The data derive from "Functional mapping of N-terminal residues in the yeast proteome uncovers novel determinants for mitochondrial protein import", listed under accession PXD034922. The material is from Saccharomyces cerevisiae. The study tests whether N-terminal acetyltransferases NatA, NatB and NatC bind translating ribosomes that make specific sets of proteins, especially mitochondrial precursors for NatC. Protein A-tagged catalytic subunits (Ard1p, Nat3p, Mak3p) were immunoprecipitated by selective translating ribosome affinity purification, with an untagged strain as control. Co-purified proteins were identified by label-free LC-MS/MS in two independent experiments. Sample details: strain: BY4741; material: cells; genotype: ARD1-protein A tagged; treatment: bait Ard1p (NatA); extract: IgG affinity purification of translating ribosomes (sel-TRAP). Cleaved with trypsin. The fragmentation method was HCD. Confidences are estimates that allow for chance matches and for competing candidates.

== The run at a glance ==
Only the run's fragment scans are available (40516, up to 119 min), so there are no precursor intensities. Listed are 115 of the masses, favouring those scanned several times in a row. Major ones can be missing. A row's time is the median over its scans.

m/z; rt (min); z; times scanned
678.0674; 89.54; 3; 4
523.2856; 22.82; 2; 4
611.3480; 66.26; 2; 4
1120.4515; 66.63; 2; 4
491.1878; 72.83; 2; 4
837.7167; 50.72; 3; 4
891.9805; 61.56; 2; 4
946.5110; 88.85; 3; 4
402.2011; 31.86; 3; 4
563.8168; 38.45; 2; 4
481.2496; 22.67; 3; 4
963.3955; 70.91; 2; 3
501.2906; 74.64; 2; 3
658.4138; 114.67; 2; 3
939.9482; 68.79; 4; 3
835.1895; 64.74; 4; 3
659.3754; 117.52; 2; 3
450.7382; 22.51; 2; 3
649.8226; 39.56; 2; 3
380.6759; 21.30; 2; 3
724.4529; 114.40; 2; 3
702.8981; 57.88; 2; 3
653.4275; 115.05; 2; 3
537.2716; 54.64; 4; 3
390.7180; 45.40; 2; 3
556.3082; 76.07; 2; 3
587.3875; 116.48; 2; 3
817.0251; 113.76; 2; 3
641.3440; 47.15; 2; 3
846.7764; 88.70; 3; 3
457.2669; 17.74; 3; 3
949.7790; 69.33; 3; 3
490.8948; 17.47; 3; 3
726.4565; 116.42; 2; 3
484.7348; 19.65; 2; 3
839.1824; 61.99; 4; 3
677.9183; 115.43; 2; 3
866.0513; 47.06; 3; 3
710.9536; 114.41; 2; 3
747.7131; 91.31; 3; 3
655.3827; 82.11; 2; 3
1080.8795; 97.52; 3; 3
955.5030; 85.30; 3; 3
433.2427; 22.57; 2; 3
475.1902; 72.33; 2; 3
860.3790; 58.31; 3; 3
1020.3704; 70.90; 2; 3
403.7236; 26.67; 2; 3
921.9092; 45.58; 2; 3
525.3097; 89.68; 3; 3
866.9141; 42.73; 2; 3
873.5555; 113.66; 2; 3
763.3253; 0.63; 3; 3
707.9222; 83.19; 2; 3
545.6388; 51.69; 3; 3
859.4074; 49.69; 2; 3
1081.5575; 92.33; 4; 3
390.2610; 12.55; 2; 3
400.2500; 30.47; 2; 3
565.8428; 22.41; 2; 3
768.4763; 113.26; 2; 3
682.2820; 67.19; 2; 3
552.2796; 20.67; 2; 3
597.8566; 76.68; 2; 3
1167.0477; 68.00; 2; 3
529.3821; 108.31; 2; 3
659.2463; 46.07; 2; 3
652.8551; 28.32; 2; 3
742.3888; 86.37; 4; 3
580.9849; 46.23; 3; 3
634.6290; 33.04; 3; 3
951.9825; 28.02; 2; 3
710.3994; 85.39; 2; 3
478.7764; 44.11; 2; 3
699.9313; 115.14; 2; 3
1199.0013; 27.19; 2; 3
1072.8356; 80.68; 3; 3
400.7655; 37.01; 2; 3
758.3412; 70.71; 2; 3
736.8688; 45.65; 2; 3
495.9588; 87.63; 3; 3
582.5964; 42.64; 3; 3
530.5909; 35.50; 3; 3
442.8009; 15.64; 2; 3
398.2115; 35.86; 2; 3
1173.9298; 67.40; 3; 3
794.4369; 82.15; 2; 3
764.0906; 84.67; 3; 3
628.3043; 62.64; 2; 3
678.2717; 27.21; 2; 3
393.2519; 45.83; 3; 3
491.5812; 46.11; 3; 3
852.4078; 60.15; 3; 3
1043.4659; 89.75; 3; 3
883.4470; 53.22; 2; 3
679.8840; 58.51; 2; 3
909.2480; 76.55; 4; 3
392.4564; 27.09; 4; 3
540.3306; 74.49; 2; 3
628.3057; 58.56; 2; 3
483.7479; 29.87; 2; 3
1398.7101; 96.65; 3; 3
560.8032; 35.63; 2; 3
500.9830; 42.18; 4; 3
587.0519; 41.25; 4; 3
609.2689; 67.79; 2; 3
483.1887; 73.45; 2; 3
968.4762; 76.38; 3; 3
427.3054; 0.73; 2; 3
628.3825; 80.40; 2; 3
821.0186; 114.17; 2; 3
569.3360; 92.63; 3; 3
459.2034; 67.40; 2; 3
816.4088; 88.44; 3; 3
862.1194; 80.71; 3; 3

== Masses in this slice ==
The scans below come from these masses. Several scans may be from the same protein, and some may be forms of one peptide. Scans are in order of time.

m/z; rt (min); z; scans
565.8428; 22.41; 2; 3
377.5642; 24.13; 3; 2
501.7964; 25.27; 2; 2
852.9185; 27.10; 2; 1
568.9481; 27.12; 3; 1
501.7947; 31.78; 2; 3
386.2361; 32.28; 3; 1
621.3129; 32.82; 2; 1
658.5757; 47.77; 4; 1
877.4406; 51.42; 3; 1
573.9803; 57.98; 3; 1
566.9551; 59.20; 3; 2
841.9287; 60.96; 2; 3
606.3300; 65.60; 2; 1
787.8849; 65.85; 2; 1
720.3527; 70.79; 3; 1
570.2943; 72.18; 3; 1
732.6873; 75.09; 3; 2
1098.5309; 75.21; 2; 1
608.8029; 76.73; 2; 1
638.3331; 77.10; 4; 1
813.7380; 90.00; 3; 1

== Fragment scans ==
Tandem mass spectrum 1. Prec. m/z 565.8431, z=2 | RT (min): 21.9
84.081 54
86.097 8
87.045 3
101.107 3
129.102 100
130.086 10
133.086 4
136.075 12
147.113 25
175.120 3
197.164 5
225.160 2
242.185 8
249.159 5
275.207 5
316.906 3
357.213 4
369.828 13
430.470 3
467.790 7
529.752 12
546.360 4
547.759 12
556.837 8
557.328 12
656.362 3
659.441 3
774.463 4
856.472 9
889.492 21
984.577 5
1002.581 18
Match: KLDDLASLKK
Match probability: 99%
What each peak is: [(84.081, "imm(K-NH3)"), (86.097, "imm(L/I)"), (101.107, "a1"), (129.102, "y1-H2O"), (130.086, "y1-NH3"), (147.113, "y1"), (225.160, "b2-NH3"), (242.185, "b2"), (275.207, "y2"), (357.213, "b3"), (546.360, "y5"), (556.837, "prec-H2O 2+"), (557.328, "prec-NH3 2+"), (656.362, "b6"), (659.441, "y6"), (774.463, "y7"), (856.472, "b8"), (889.492, "y8"), (984.577, "b9"), (1002.581, "y9")]

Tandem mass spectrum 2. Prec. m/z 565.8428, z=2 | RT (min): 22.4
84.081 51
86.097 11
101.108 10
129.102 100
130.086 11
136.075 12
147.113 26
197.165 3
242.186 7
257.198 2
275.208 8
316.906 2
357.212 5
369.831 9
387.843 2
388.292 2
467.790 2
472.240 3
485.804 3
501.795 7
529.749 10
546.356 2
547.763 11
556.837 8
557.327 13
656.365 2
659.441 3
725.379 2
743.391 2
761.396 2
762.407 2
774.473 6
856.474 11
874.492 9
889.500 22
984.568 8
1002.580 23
The same precursor as scan 1. Recurring here: that scan's b9, y1, y2, y5, y6, y7, y8 and y9.
Match: KLDDLASLKK
Match probability: 99%
What each peak is: [(84.081, "imm(K-NH3)"), (86.097, "imm(L/I)"), (101.108, "a1"), (129.102, "y1-H2O"), (130.086, "y1-NH3"), (147.113, "y1"), (242.186, "b2"), (257.198, "y2-H2O"), (275.208, "y2"), (357.212, "b3"), (388.292, "y3"), (472.240, "b4"), (501.795, "y9 2+"), (546.356, "y5"), (556.837, "prec-H2O 2+"), (557.327, "prec-NH3 2+"), (656.365, "b6"), (659.441, "y6"), (725.379, "b7-H2O"), (743.391, "b7"), (774.473, "y7"), (856.474, "b8"), (889.500, "y8"), (984.568, "b9"), (1002.580, "y9")]

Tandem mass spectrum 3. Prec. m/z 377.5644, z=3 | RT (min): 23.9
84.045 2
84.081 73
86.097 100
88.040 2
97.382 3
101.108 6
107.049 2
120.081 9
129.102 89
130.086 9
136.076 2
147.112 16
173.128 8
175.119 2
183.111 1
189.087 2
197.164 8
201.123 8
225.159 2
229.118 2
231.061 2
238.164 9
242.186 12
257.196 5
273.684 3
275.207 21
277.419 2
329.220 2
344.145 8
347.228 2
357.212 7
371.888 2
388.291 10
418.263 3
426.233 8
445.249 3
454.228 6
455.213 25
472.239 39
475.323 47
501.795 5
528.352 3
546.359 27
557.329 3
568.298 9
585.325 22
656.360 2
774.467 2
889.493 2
The same neutral mass as scan 1, in a different charge state, but 2 min later. The peaks in common include that scan's b2, b3, b6, y1, y2, y5, y7 and y8.
Match: KLDDLASLKK
Match probability: 99%
What each peak is: [(84.081, "imm(K-NH3)"), (86.097, "imm(L/I)"), (88.040, "imm(D)"), (101.108, "a1"), (129.102, "y1-H2O"), (130.086, "y1-NH3"), (147.112, "y1"), (173.128, "int SL-CO"), (183.111, "int SL-H2O"), (201.123, "int SL"), (225.159, "b2-NH3"), (229.118, "int LD"), (231.061, "int DD"), (238.164, "y4 2+"), (242.186, "b2"), (257.196, "y2-H2O"), (273.684, "y5 2+"), (275.207, "y2"), (329.220, "a3"), (344.145, "int LDD"), (357.212, "b3"), (371.888, "prec-NH3 3+"), (388.291, "y3"), (445.249, "y8 2+"), (454.228, "b4-H2O"), (455.213, "b4-NH3"), (472.239, "b4"), (475.323, "y4"), (501.795, "y9 2+"), (528.352, "y5-H2O"), (546.359, "y5"), (557.329, "a5"), (568.298, "b5-NH3"), (585.325, "b5"), (656.360, "b6"), (774.467, "y7"), (889.493, "y8")]

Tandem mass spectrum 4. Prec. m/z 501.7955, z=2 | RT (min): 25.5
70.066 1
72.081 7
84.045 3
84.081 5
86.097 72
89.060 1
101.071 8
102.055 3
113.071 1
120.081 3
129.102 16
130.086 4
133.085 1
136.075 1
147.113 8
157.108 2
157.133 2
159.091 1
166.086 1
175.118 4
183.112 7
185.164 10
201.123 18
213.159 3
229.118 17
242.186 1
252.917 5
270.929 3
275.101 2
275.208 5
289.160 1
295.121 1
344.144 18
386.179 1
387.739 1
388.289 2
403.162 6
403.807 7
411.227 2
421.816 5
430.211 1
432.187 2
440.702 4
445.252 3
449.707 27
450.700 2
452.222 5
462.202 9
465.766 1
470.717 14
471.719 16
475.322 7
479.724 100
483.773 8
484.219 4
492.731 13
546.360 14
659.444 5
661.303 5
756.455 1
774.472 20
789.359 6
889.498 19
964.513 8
Against scan 2, this peptide measures about 128.09 Da lighter. Shared peaks include that scan's y1, y2, y3, y5, y6, y7 and y8. Moved by the same mass: scan 2's b3 to 229.118 (b2 here), b4 to 344.144 (b3 here).
Match: LDDLASLKK
Match probability: 99%
What each peak is: [(84.081, "imm(K-NH3)"), (86.097, "imm(L/I)"), (129.102, "y1-H2O"), (130.086, "y1-NH3"), (147.113, "y1"), (201.123, "a2"), (229.118, "b2"), (275.208, "y2"), (344.144, "b3"), (387.739, "y7 2+"), (388.289, "y3"), (445.252, "y8 2+"), (475.322, "y4"), (546.360, "y5"), (659.444, "y6"), (756.455, "y7-H2O"), (774.472, "y7"), (889.498, "y8")]

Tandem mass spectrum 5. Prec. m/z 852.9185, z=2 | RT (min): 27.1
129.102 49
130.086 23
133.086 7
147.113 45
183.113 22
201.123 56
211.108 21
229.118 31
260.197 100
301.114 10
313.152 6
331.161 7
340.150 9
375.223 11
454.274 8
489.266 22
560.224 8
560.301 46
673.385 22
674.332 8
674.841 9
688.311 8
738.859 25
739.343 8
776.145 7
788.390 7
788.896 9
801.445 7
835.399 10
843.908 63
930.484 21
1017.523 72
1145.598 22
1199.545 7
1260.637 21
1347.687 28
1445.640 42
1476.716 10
Match: EVESDKSEQIANDIK
Match probability: 99%
What each peak is: [(129.102, "y1-H2O"), (130.086, "y1-NH3"), (147.113, "y1"), (201.123, "a2"), (211.108, "b2-H2O"), (229.118, "b2"), (260.197, "y2"), (301.114, "int AND"), (313.152, "int SDK-H2O"), (331.161, "int SDK"), (340.150, "b3-H2O"), (375.223, "y3"), (489.266, "y4"), (560.224, "b5"), (560.301, "y5"), (673.385, "y6"), (674.332, "y12 2+"), (688.311, "b6"), (738.859, "y13 2+"), (788.390, "y14 2+"), (788.896, "y14 2+ isotope"), (801.445, "y7"), (843.908, "prec-H2O 2+"), (930.484, "y8"), (1017.523, "y9"), (1145.598, "y10"), (1199.545, "b11-NH3"), (1260.637, "y11"), (1347.687, "y12"), (1445.640, "b13"), (1476.716, "y13")]

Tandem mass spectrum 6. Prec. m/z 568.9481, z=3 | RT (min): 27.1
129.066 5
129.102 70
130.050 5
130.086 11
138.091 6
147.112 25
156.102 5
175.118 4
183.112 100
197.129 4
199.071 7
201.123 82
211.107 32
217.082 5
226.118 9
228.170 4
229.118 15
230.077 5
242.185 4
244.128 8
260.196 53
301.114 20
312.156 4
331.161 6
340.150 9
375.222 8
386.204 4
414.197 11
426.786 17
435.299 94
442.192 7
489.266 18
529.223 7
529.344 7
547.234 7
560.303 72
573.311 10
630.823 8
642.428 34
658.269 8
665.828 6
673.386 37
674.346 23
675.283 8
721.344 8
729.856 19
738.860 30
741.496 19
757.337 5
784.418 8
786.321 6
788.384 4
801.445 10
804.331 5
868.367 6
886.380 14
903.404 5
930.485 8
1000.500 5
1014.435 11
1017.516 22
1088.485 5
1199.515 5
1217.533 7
The same neutral mass as scan 5, at another charge and at about the same time. Recurring here: scan 5's y4, y5, y6, y7, y8, y9, y12 2+ and y13 2+.
Match: EVESDKSEQIANDIK
Match probability: 99%
What each peak is: [(129.102, "y1-H2O"), (130.086, "y1-NH3"), (147.112, "y1"), (199.071, "int ES-H2O"), (201.123, "a2"), (211.107, "b2-H2O"), (217.082, "int ES"), (229.118, "b2"), (230.077, "int ND"), (242.185, "y2-H2O"), (244.128, "int DK"), (260.196, "y2"), (301.114, "int AND"), (331.161, "int SDK"), (340.150, "b3-H2O"), (375.222, "y3"), (414.197, "int IAND"), (489.266, "y4"), (560.303, "y5"), (573.311, "y10 2+"), (630.823, "y11 2+"), (665.828, "y12-NH3 2+"), (673.386, "y6"), (674.346, "y12 2+"), (729.856, "y13-H2O 2+"), (738.860, "y13 2+"), (757.337, "b7-H2O"), (784.418, "y7-NH3"), (801.445, "y7"), (886.380, "b8-H2O"), (930.485, "y8"), (1000.500, "y9-NH3"), (1014.435, "b9-H2O"), (1017.516, "y9")]

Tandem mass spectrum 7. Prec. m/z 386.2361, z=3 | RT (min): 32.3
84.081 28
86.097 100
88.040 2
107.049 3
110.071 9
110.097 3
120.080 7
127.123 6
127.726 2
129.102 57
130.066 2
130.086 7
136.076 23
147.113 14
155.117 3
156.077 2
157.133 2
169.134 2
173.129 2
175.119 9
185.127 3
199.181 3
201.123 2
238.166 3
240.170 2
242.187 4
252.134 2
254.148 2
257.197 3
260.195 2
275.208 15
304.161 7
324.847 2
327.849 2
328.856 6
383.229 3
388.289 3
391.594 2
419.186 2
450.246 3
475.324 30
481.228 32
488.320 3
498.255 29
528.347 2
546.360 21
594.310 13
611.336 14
Compared with scan 1, this peptide measures about 26.01 Da heavier. The peaks in common include that scan's y1, y2 and y5. Moved by the same mass: scan 1's b3 to 383.229.
Match: (+26)-KLDDLASLKK
Match probability: 85%
Runners-up: other (15%)
What each peak is: [(84.081, "imm(K-NH3)"), (86.097, "imm(L/I)"), (88.040, "imm(D)"), (127.123, "a1"), (129.102, "y1-H2O"), (130.086, "y1-NH3"), (147.113, "y1"), (155.117, "b1"), (157.133, "int LA-CO"), (173.129, "int SL-CO"), (185.127, "int LA"), (201.123, "int SL"), (238.166, "y4 2+"), (242.187, "int LK"), (257.197, "y2-H2O"), (275.208, "y2"), (383.229, "b3"), (388.289, "y3"), (475.324, "y4"), (481.228, "b4-NH3"), (498.255, "b4"), (528.347, "y5-H2O"), (546.360, "y5"), (594.310, "b5-NH3"), (611.336, "b5")]

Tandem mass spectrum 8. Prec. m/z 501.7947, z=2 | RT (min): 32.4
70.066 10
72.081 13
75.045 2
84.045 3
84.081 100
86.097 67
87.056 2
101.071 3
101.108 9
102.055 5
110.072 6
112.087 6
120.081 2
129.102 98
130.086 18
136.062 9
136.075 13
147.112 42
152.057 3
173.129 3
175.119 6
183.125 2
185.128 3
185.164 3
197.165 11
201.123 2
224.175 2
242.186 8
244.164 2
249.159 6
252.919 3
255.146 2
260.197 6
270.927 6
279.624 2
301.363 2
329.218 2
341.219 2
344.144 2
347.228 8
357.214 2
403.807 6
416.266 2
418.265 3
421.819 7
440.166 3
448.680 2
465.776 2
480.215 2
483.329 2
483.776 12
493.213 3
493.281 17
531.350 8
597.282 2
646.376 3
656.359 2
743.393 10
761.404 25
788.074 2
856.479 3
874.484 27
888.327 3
Relative to scan 2, this peptide measures about 128.10 Da lighter. The peaks in common include that scan's b2, b3, b6, b7, b8 and y1. Moved by the same mass: that scan's y3 to 260.197 (y2 here), y5 to 418.265 (y4 here), y6 to 531.350 (y5 here), y7 to 646.376 (y6 here), y8 to 761.404 (y7 here).
Match: KLDDLASLK
Match probability: 99%
What each peak is: [(84.081, "imm(K-NH3)"), (86.097, "imm(L/I)"), (101.108, "a1"), (129.102, "y1-H2O"), (130.086, "y1-NH3"), (147.112, "y1"), (185.128, "int LA"), (201.123, "y4-NH3 2+"), (224.175, "b2-H2O"), (242.186, "b2"), (260.197, "y2"), (329.218, "a3"), (344.144, "int LDD"), (347.228, "y3"), (357.214, "b3"), (418.265, "y4"), (493.281, "prec-NH3 2+"), (531.350, "y5"), (646.376, "y6"), (656.359, "b6"), (743.393, "b7"), (761.404, "y7"), (856.479, "b8"), (874.484, "y8")]

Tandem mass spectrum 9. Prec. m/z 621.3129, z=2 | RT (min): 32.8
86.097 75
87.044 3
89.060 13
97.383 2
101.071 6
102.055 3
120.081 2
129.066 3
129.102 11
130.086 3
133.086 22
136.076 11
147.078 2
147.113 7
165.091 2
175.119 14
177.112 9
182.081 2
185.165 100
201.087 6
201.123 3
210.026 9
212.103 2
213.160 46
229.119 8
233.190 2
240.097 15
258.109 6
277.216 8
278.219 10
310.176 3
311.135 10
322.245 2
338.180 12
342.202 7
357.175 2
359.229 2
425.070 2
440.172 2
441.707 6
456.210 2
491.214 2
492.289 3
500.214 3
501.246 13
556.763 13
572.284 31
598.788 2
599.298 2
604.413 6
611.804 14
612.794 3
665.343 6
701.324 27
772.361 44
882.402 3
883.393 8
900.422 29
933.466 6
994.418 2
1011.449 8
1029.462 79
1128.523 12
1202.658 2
Match: IVEQAEAYYR
Match probability: 99%
What each peak is: [(86.097, "imm(L/I)"), (101.071, "imm(Q)"), (102.055, "imm(E)"), (136.076, "imm(Y)"), (175.119, "y1"), (185.165, "a2"), (201.087, "int AE"), (201.123, "int VE-CO"), (213.160, "b2"), (229.119, "int VE"), (240.097, "int EQ-H2O"), (258.109, "int EQ"), (338.180, "y2"), (342.202, "b3"), (357.175, "int VEQ"), (441.707, "y7-H2O 2+"), (501.246, "y3"), (572.284, "y4"), (612.794, "prec-NH3 2+"), (701.324, "y5"), (772.361, "y6"), (882.402, "y7-H2O"), (883.393, "y7-NH3"), (900.422, "y7"), (1011.449, "y8-H2O"), (1029.462, "y8"), (1128.523, "y9")]

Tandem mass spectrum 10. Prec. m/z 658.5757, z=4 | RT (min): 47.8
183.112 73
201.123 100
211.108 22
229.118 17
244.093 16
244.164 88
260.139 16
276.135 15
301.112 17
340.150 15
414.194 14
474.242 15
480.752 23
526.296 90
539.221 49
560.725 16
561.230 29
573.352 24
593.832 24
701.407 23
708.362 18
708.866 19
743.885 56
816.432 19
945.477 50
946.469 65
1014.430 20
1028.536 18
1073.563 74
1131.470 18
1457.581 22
Match: EVESDKSEQIANDIKEN(deam)QWLVR
Match probability: 90%
What each peak is: [(201.123, "a2"), (211.108, "b2-H2O"), (229.118, "b2"), (244.093, "int N(deam)Q"), (301.112, "int AND"), (340.150, "b3-H2O"), (573.352, "y4"), (593.832, "y9 2+"), (701.407, "y5"), (708.362, "y11 2+"), (708.866, "y11 2+ isotope"), (743.885, "y12 2+"), (816.432, "y6"), (945.477, "y7"), (1014.430, "b9-H2O"), (1073.563, "y8")]

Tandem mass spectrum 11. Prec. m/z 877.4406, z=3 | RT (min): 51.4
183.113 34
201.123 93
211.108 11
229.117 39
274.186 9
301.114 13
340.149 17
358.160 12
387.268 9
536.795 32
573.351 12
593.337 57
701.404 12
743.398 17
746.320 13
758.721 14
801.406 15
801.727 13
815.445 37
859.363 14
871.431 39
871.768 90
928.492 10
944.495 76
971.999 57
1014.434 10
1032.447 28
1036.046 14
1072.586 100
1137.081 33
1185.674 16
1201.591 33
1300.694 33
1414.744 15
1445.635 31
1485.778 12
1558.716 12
Compared with scan 10, this peptide measures about 0.97 Da lighter. Recurring here: that scan's b2, y4 and y5. Moved by the same mass, divided by the ion's charge: scan 10's y6 to 815.445, y7 to 944.495, y8 to 1072.586, y9 2+ to 593.337, y12 2+ to 743.398.
Match: EVESDKSEQIANDIKENQWLVR
Match probability: 99%
What each peak is: [(201.123, "a2"), (211.108, "b2-H2O"), (229.117, "b2"), (274.186, "y2"), (301.114, "int AND"), (340.149, "b3-H2O"), (358.160, "b3"), (387.268, "y3"), (536.795, "y8 2+"), (573.351, "y4"), (593.337, "y9 2+"), (701.404, "y5"), (743.398, "y12 2+"), (801.406, "y20 3+"), (815.445, "y6"), (871.431, "prec-H2O 3+"), (871.768, "prec-NH3 3+"), (928.492, "y15 2+"), (944.495, "y7"), (971.999, "y16 2+"), (1014.434, "b9-H2O"), (1032.447, "b9"), (1036.046, "y17 2+"), (1072.586, "y8"), (1137.081, "y19 2+"), (1185.674, "y9"), (1201.591, "y20 2+"), (1300.694, "y10"), (1414.744, "y11"), (1445.635, "b13"), (1485.778, "y12"), (1558.716, "b14")]

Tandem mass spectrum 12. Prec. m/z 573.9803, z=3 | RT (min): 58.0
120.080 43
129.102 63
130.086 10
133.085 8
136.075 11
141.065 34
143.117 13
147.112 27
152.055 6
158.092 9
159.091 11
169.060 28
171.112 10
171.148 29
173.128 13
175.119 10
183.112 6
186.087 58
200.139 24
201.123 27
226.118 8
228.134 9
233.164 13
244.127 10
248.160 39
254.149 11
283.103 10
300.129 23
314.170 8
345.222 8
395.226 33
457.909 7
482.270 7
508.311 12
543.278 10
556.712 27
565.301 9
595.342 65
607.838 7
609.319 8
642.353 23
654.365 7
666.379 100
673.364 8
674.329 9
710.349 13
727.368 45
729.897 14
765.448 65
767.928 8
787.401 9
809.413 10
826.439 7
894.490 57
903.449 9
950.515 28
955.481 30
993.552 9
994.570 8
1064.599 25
Match: ANNIDKAVEVASLFTK
Match probability: 99%
What each peak is: [(120.080, "imm(F)"), (129.102, "y1-H2O"), (130.086, "y1-NH3"), (143.117, "int AV-CO"), (147.112, "y1"), (158.092, "a2"), (169.060, "b2-NH3"), (171.112, "int AV"), (173.128, "int SL-CO"), (183.112, "int SL-H2O"), (186.087, "b2"), (200.139, "int KA"), (201.123, "int SL"), (228.134, "int NI"), (244.127, "int DK"), (248.160, "y2"), (283.103, "b3-NH3"), (300.129, "b3"), (395.226, "y3"), (508.311, "y4"), (595.342, "y5"), (654.365, "y12 2+"), (666.379, "y6"), (710.349, "b7-NH3"), (727.368, "b7"), (765.448, "y7"), (767.928, "y14 2+"), (809.413, "b8-NH3"), (826.439, "b8"), (894.490, "y8"), (955.481, "b9"), (993.552, "y9"), (1064.599, "y10")]

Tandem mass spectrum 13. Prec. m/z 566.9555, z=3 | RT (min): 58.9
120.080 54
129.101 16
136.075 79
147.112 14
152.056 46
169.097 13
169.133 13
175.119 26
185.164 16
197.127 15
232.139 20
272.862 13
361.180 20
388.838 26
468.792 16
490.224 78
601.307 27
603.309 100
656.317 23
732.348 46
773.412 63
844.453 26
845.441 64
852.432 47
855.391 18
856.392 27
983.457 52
Match: HLGLM(ox)DTAAGILEEGR
Match probability: 98%
What each peak is: [(175.119, "y1"), (232.139, "y2"), (361.180, "y3"), (490.224, "y4"), (603.309, "y5"), (773.412, "y7"), (844.453, "y8"), (855.391, "b8"), (983.457, "b10")]

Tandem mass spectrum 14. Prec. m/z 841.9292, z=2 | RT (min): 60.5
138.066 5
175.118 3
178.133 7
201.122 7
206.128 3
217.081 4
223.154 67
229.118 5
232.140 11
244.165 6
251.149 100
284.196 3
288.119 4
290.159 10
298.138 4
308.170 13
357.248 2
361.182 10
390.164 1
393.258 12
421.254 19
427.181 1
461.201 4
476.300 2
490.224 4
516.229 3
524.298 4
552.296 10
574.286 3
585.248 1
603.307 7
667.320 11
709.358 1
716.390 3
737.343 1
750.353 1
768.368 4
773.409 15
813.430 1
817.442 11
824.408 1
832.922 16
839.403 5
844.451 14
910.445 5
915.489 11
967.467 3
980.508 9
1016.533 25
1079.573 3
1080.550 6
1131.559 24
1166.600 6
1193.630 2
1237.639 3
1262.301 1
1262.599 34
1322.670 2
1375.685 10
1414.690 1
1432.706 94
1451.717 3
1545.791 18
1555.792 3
Relative to scan 13, the neutral mass is about 16.00 Da lighter. The peaks in common include scan 13's y1, y2, y3, y4, y5, y7 and y8. Moved by the same mass: that scan's b8 to 839.403, b10 to 967.467.
Match: HLGLMDTAAGILEEGR
Match probability: 99%
What each peak is: [(175.118, "y1"), (217.081, "int DT"), (223.154, "a2"), (232.140, "y2"), (251.149, "b2"), (284.196, "int LGL"), (288.119, "int DTA"), (290.159, "b3-H2O"), (308.170, "b3"), (361.182, "y3"), (393.258, "a4"), (421.254, "b4"), (461.201, "int LMDT"), (490.224, "y4"), (524.298, "a5"), (552.296, "b5"), (603.307, "y5"), (667.320, "b6"), (716.390, "y6"), (750.353, "b7-H2O"), (768.368, "b7"), (773.409, "y7"), (832.922, "prec-H2O 2+"), (839.403, "b8"), (844.451, "y8"), (910.445, "b9"), (915.489, "y9"), (967.467, "b10"), (1016.533, "y10"), (1080.550, "b11"), (1131.559, "y11"), (1193.630, "b12"), (1262.599, "y12"), (1322.670, "b13"), (1375.685, "y13"), (1414.690, "y14-H2O"), (1432.706, "y14"), (1451.717, "b14"), (1545.791, "y15")]

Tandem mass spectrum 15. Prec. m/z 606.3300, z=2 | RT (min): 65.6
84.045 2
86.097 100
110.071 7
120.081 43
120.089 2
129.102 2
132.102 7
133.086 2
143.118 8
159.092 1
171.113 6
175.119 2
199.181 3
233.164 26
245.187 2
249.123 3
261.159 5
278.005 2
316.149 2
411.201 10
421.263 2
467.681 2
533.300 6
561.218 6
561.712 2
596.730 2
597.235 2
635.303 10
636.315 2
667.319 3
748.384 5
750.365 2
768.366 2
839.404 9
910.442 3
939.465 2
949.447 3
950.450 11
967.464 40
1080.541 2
Relative to scan 14, the neutral mass is about 471.20 Da lighter. Shared peaks include scan 14's b4, b6, b7, b8, b9, b10 and b11. Moved by the same mass: that scan's y6 to 245.187 (y2 here).
Match: HLGLMDTAAGIL
Match probability: 90%
What each peak is: [(86.097, "imm(L/I)"), (110.071, "imm(H)"), (132.102, "y1"), (143.118, "int LG-CO"), (171.113, "int LG"), (245.187, "y2"), (411.201, "b8-H2O 2+"), (421.263, "b4"), (667.319, "b6"), (750.365, "b7-H2O"), (768.366, "b7"), (839.404, "b8"), (910.442, "b9"), (939.465, "a10"), (949.447, "b10-H2O"), (967.464, "b10"), (1080.541, "b11")]

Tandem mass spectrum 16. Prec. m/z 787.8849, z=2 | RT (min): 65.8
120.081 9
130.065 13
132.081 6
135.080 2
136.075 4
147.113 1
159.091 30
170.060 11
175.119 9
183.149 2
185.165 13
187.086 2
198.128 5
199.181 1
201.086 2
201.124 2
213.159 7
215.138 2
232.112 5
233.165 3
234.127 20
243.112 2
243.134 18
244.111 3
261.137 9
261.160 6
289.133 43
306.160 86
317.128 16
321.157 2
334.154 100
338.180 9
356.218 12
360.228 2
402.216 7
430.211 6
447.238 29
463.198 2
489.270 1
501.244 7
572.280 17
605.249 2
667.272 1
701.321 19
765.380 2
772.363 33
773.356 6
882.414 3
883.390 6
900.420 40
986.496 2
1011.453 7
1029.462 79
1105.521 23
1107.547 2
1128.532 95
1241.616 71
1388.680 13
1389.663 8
Compared with scan 9, the neutral mass is about 333.14 Da heavier. The peaks in common include scan 9's y2, y3, y4, y5, y6, y7, y8 and y9.
Match: WFIVEQAEAYYR
Match probability: 99%
What each peak is: [(120.081, "imm(F)"), (136.075, "imm(Y)"), (159.091, "imm(W)"), (175.119, "y1"), (185.165, "int IV-CO"), (201.086, "int AE"), (213.159, "int IV"), (233.165, "int FI-CO"), (261.160, "int FI"), (306.160, "a2"), (321.157, "y2-NH3"), (334.154, "b2"), (338.180, "y2"), (360.228, "int FIV"), (447.238, "b3"), (489.270, "int FIVE"), (501.244, "y3"), (572.280, "y4"), (701.321, "y5"), (772.363, "y6"), (882.414, "y7-H2O"), (883.390, "y7-NH3"), (900.420, "y7"), (1011.453, "y8-H2O"), (1029.462, "y8"), (1128.532, "y9"), (1241.616, "y10"), (1388.680, "y11")]

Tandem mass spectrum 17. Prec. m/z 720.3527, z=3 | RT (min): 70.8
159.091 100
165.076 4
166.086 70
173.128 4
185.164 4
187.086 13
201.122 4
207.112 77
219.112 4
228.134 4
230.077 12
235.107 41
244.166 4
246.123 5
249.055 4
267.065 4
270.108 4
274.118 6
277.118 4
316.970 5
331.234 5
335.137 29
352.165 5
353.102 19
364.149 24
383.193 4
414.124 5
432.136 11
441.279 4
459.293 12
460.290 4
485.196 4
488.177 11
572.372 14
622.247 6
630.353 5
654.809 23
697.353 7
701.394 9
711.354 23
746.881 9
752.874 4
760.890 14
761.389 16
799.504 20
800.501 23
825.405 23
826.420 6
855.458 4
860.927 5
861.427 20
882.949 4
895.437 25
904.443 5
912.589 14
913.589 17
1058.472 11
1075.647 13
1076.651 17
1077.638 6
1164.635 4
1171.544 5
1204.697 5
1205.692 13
Match: NDDSVNGIKDLHLVEASWF
Match probability: 99%
What each peak is: [(159.091, "imm(W)"), (166.086, "y1"), (230.077, "b2"), (352.165, "y2"), (414.124, "b4-H2O"), (432.136, "b4"), (654.809, "b12 2+"), (711.354, "b13 2+"), (760.890, "b14 2+"), (761.389, "b14 2+ isotope"), (825.405, "b15 2+"), (855.458, "y15-H2O 2+"), (860.927, "b16 2+"), (895.437, "b17-H2O 2+"), (904.443, "b17 2+"), (1058.472, "b10")]

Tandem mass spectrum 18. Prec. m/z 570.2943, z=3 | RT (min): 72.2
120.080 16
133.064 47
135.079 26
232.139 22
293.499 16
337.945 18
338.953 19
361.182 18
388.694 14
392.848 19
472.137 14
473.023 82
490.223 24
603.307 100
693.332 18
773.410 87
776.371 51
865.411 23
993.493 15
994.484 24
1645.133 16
Compared with scan 14, the neutral mass is about 26.02 Da heavier. Shared peaks include that scan's y2, y3, y4, y5 and y7. Moved by the same mass: scan 14's b6 to 693.332, b8 to 865.411, b10 to 993.493.
Match: (+26)-HLGLMDTAAGILEEGR
Match probability: 75%
Runners-up: other (25%)
What each peak is: [(232.139, "y2"), (361.182, "y3"), (388.694, "b7-H2O 2+"), (490.223, "y4"), (603.307, "y5"), (693.332, "b6"), (773.410, "y7"), (776.371, "b7-H2O"), (865.411, "b8"), (993.493, "b10")]

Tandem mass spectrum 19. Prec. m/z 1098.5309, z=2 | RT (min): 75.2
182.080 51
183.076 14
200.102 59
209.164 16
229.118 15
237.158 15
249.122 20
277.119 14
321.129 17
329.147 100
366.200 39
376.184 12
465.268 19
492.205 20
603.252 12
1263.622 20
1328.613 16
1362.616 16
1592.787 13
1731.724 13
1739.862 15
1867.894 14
Match: AQEYIDAALDHTPTLVEFY
Match probability: 90%
What each peak is: [(182.080, "y1"), (183.076, "b2-NH3"), (200.102, "b2"), (229.118, "int ID"), (249.122, "int EF-CO"), (277.119, "int EF"), (329.147, "b3"), (376.184, "int VEF"), (492.205, "b4"), (1328.613, "b12"), (1867.894, "b17")]

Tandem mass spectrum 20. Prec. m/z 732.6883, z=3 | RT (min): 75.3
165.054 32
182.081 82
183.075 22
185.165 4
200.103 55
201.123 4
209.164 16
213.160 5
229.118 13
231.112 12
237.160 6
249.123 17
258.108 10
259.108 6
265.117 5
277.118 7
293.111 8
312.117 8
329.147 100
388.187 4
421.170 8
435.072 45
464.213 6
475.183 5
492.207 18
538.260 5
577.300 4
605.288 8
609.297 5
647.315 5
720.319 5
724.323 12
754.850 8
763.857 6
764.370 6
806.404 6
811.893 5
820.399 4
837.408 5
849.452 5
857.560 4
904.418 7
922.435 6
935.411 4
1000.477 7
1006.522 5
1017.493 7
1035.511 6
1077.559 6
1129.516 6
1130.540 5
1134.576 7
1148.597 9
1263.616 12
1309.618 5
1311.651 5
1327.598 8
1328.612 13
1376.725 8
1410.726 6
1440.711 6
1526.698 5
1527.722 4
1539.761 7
The same neutral mass as scan 19, in a different charge state and at about the same time. Recurring here: scan 19's b2, b3, b4, b12 and y1.
Match: AQEYIDAALDHTPTLVEFY
Match probability: 99%
What each peak is: [(182.081, "y1"), (183.075, "b2-NH3"), (185.165, "int LV-CO"), (200.103, "b2"), (201.123, "int ID-CO"), (213.160, "int LV"), (229.118, "int ID"), (249.123, "int EF-CO"), (258.108, "int QE"), (259.108, "int EF-H2O"), (265.117, "int EY-CO"), (277.118, "int EF"), (293.111, "int EY"), (312.117, "b3-NH3"), (329.147, "b3"), (421.170, "int QEY"), (464.213, "a4"), (475.183, "b4-NH3"), (492.207, "b4"), (577.300, "a5"), (605.288, "b5"), (720.319, "b6"), (754.850, "b14-H2O 2+"), (763.857, "b14 2+"), (811.893, "b15-NH3 2+"), (820.399, "b15 2+"), (1328.612, "b12"), (1526.698, "b14")]

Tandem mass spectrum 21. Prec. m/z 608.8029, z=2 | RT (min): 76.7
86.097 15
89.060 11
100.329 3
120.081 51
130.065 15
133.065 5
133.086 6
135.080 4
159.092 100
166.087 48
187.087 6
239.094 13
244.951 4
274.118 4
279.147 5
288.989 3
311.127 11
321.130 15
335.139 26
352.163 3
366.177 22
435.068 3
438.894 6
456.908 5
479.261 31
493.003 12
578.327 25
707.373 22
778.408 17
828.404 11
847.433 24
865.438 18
Match: DLHLVEASWF
Match probability: 99%
What each peak is: [(86.097, "imm(L/I)"), (120.081, "imm(F)"), (159.092, "imm(W)"), (166.087, "y1"), (274.118, "int SW"), (352.163, "y2"), (366.177, "b3"), (479.261, "b4"), (578.327, "b5"), (707.373, "b6"), (778.408, "b7"), (847.433, "b8-H2O"), (865.438, "b8")]

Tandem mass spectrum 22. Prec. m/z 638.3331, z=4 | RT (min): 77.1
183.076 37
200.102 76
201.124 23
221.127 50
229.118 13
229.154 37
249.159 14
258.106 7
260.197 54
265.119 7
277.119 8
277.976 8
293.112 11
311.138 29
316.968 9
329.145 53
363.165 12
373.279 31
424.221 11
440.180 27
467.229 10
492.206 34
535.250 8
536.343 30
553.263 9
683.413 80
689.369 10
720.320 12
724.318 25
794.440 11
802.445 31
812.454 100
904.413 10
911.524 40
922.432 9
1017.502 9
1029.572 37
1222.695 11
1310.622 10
Against scan 19, the neutral mass is about 354.26 Da heavier. The peaks in common include that scan's b2, b3 and b4. Shifted by that mass: that scan's y1 to 536.343 (y4 here).
Match: AQEYIDAALDHTPTLVEFYILK
Match probability: 99%
What each peak is: [(183.076, "b2-NH3"), (200.102, "b2"), (201.124, "int ID-CO"), (229.118, "int ID"), (258.106, "int QE"), (260.197, "y2"), (265.119, "int EY-CO"), (277.119, "int EF"), (293.112, "int EY"), (311.138, "b3-H2O"), (329.145, "b3"), (373.279, "y3"), (424.221, "int FYI"), (440.180, "int EFY"), (492.206, "b4"), (536.343, "y4"), (553.263, "int EFYI"), (683.413, "y5"), (720.320, "b6"), (794.440, "y6-H2O"), (812.454, "y6"), (911.524, "y7"), (1222.695, "y10")]

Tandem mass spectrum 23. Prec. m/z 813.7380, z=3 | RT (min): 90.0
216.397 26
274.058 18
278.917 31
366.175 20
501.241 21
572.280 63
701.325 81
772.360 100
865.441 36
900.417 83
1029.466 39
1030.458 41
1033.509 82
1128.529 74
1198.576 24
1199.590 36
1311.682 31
Against scan 16, the neutral mass is about 864.44 Da heavier. Shared peaks include scan 16's y3, y4, y5, y6, y7, y8 and y9. Shifted by that mass: scan 16's b2 to 1198.576 (b10 here), b3 to 1311.682 (b11 here).
Match: DLHLVEASWFIVEQAEAYYR
Match probability: 99%
What each peak is: [(366.175, "b3"), (501.241, "y3"), (572.280, "y4"), (701.325, "y5"), (772.360, "y6"), (865.441, "b8"), (900.417, "y7"), (1029.466, "y8"), (1033.509, "b9-H2O"), (1128.529, "y9"), (1198.576, "b10"), (1311.682, "b11")]

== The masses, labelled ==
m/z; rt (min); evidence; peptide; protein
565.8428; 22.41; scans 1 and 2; KLDDLASLKK; NAT1
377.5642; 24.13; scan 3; KLDDLASLKK; NAT1
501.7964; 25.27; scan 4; LDDLASLKK; NAT1
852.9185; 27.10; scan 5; EVESDKSEQIANDIK; NAT1
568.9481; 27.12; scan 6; EVESDKSEQIANDIK; NAT1
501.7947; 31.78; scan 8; KLDDLASLK; NAT1
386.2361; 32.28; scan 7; (+26)-KLDDLASLKK; NAT1
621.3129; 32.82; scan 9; IVEQAEAYYR; NAT1
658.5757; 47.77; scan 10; EVESDKSEQIANDIKEN(deam)QWLVR; NAT1
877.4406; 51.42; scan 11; EVESDKSEQIANDIKENQWLVR; NAT1
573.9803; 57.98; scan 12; ANNIDKAVEVASLFTK; NAT1
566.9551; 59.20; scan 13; HLGLM(ox)DTAAGILEEGR; NAT1
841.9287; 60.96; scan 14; HLGLMDTAAGILEEGR; NAT1
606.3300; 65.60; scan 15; HLGLMDTAAGIL; NAT1
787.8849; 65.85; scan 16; WFIVEQAEAYYR; NAT1
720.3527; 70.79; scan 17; NDDSVNGIKDLHLVEASWF; NAT1
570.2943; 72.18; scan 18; (+26)-HLGLMDTAAGILEEGR (uncertain); NAT1, if the peptide is right
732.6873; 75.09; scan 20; AQEYIDAALDHTPTLVEFY; NAT1
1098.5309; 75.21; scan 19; AQEYIDAALDHTPTLVEFY; NAT1
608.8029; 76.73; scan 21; DLHLVEASWF; NAT1
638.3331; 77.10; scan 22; AQEYIDAALDHTPTLVEFYILK; NAT1
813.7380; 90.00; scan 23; DLHLVEASWFIVEQAEAYYR; NAT1

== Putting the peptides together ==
- Scans 1, 2, 3, 4, 5, 6, 7, 8, 9, 10, 11, 12, 13, 14, 15, 16, 17, 19, 20, 21, 22 and 23: 15 peptides of N-terminal acetyltransferase A complex subunit NAT1 (NAT1, P12945). These scans cover residues 403-424, 430-445, 465-509 and 517-548 of its 854 residues. Scan 18 may belong here too.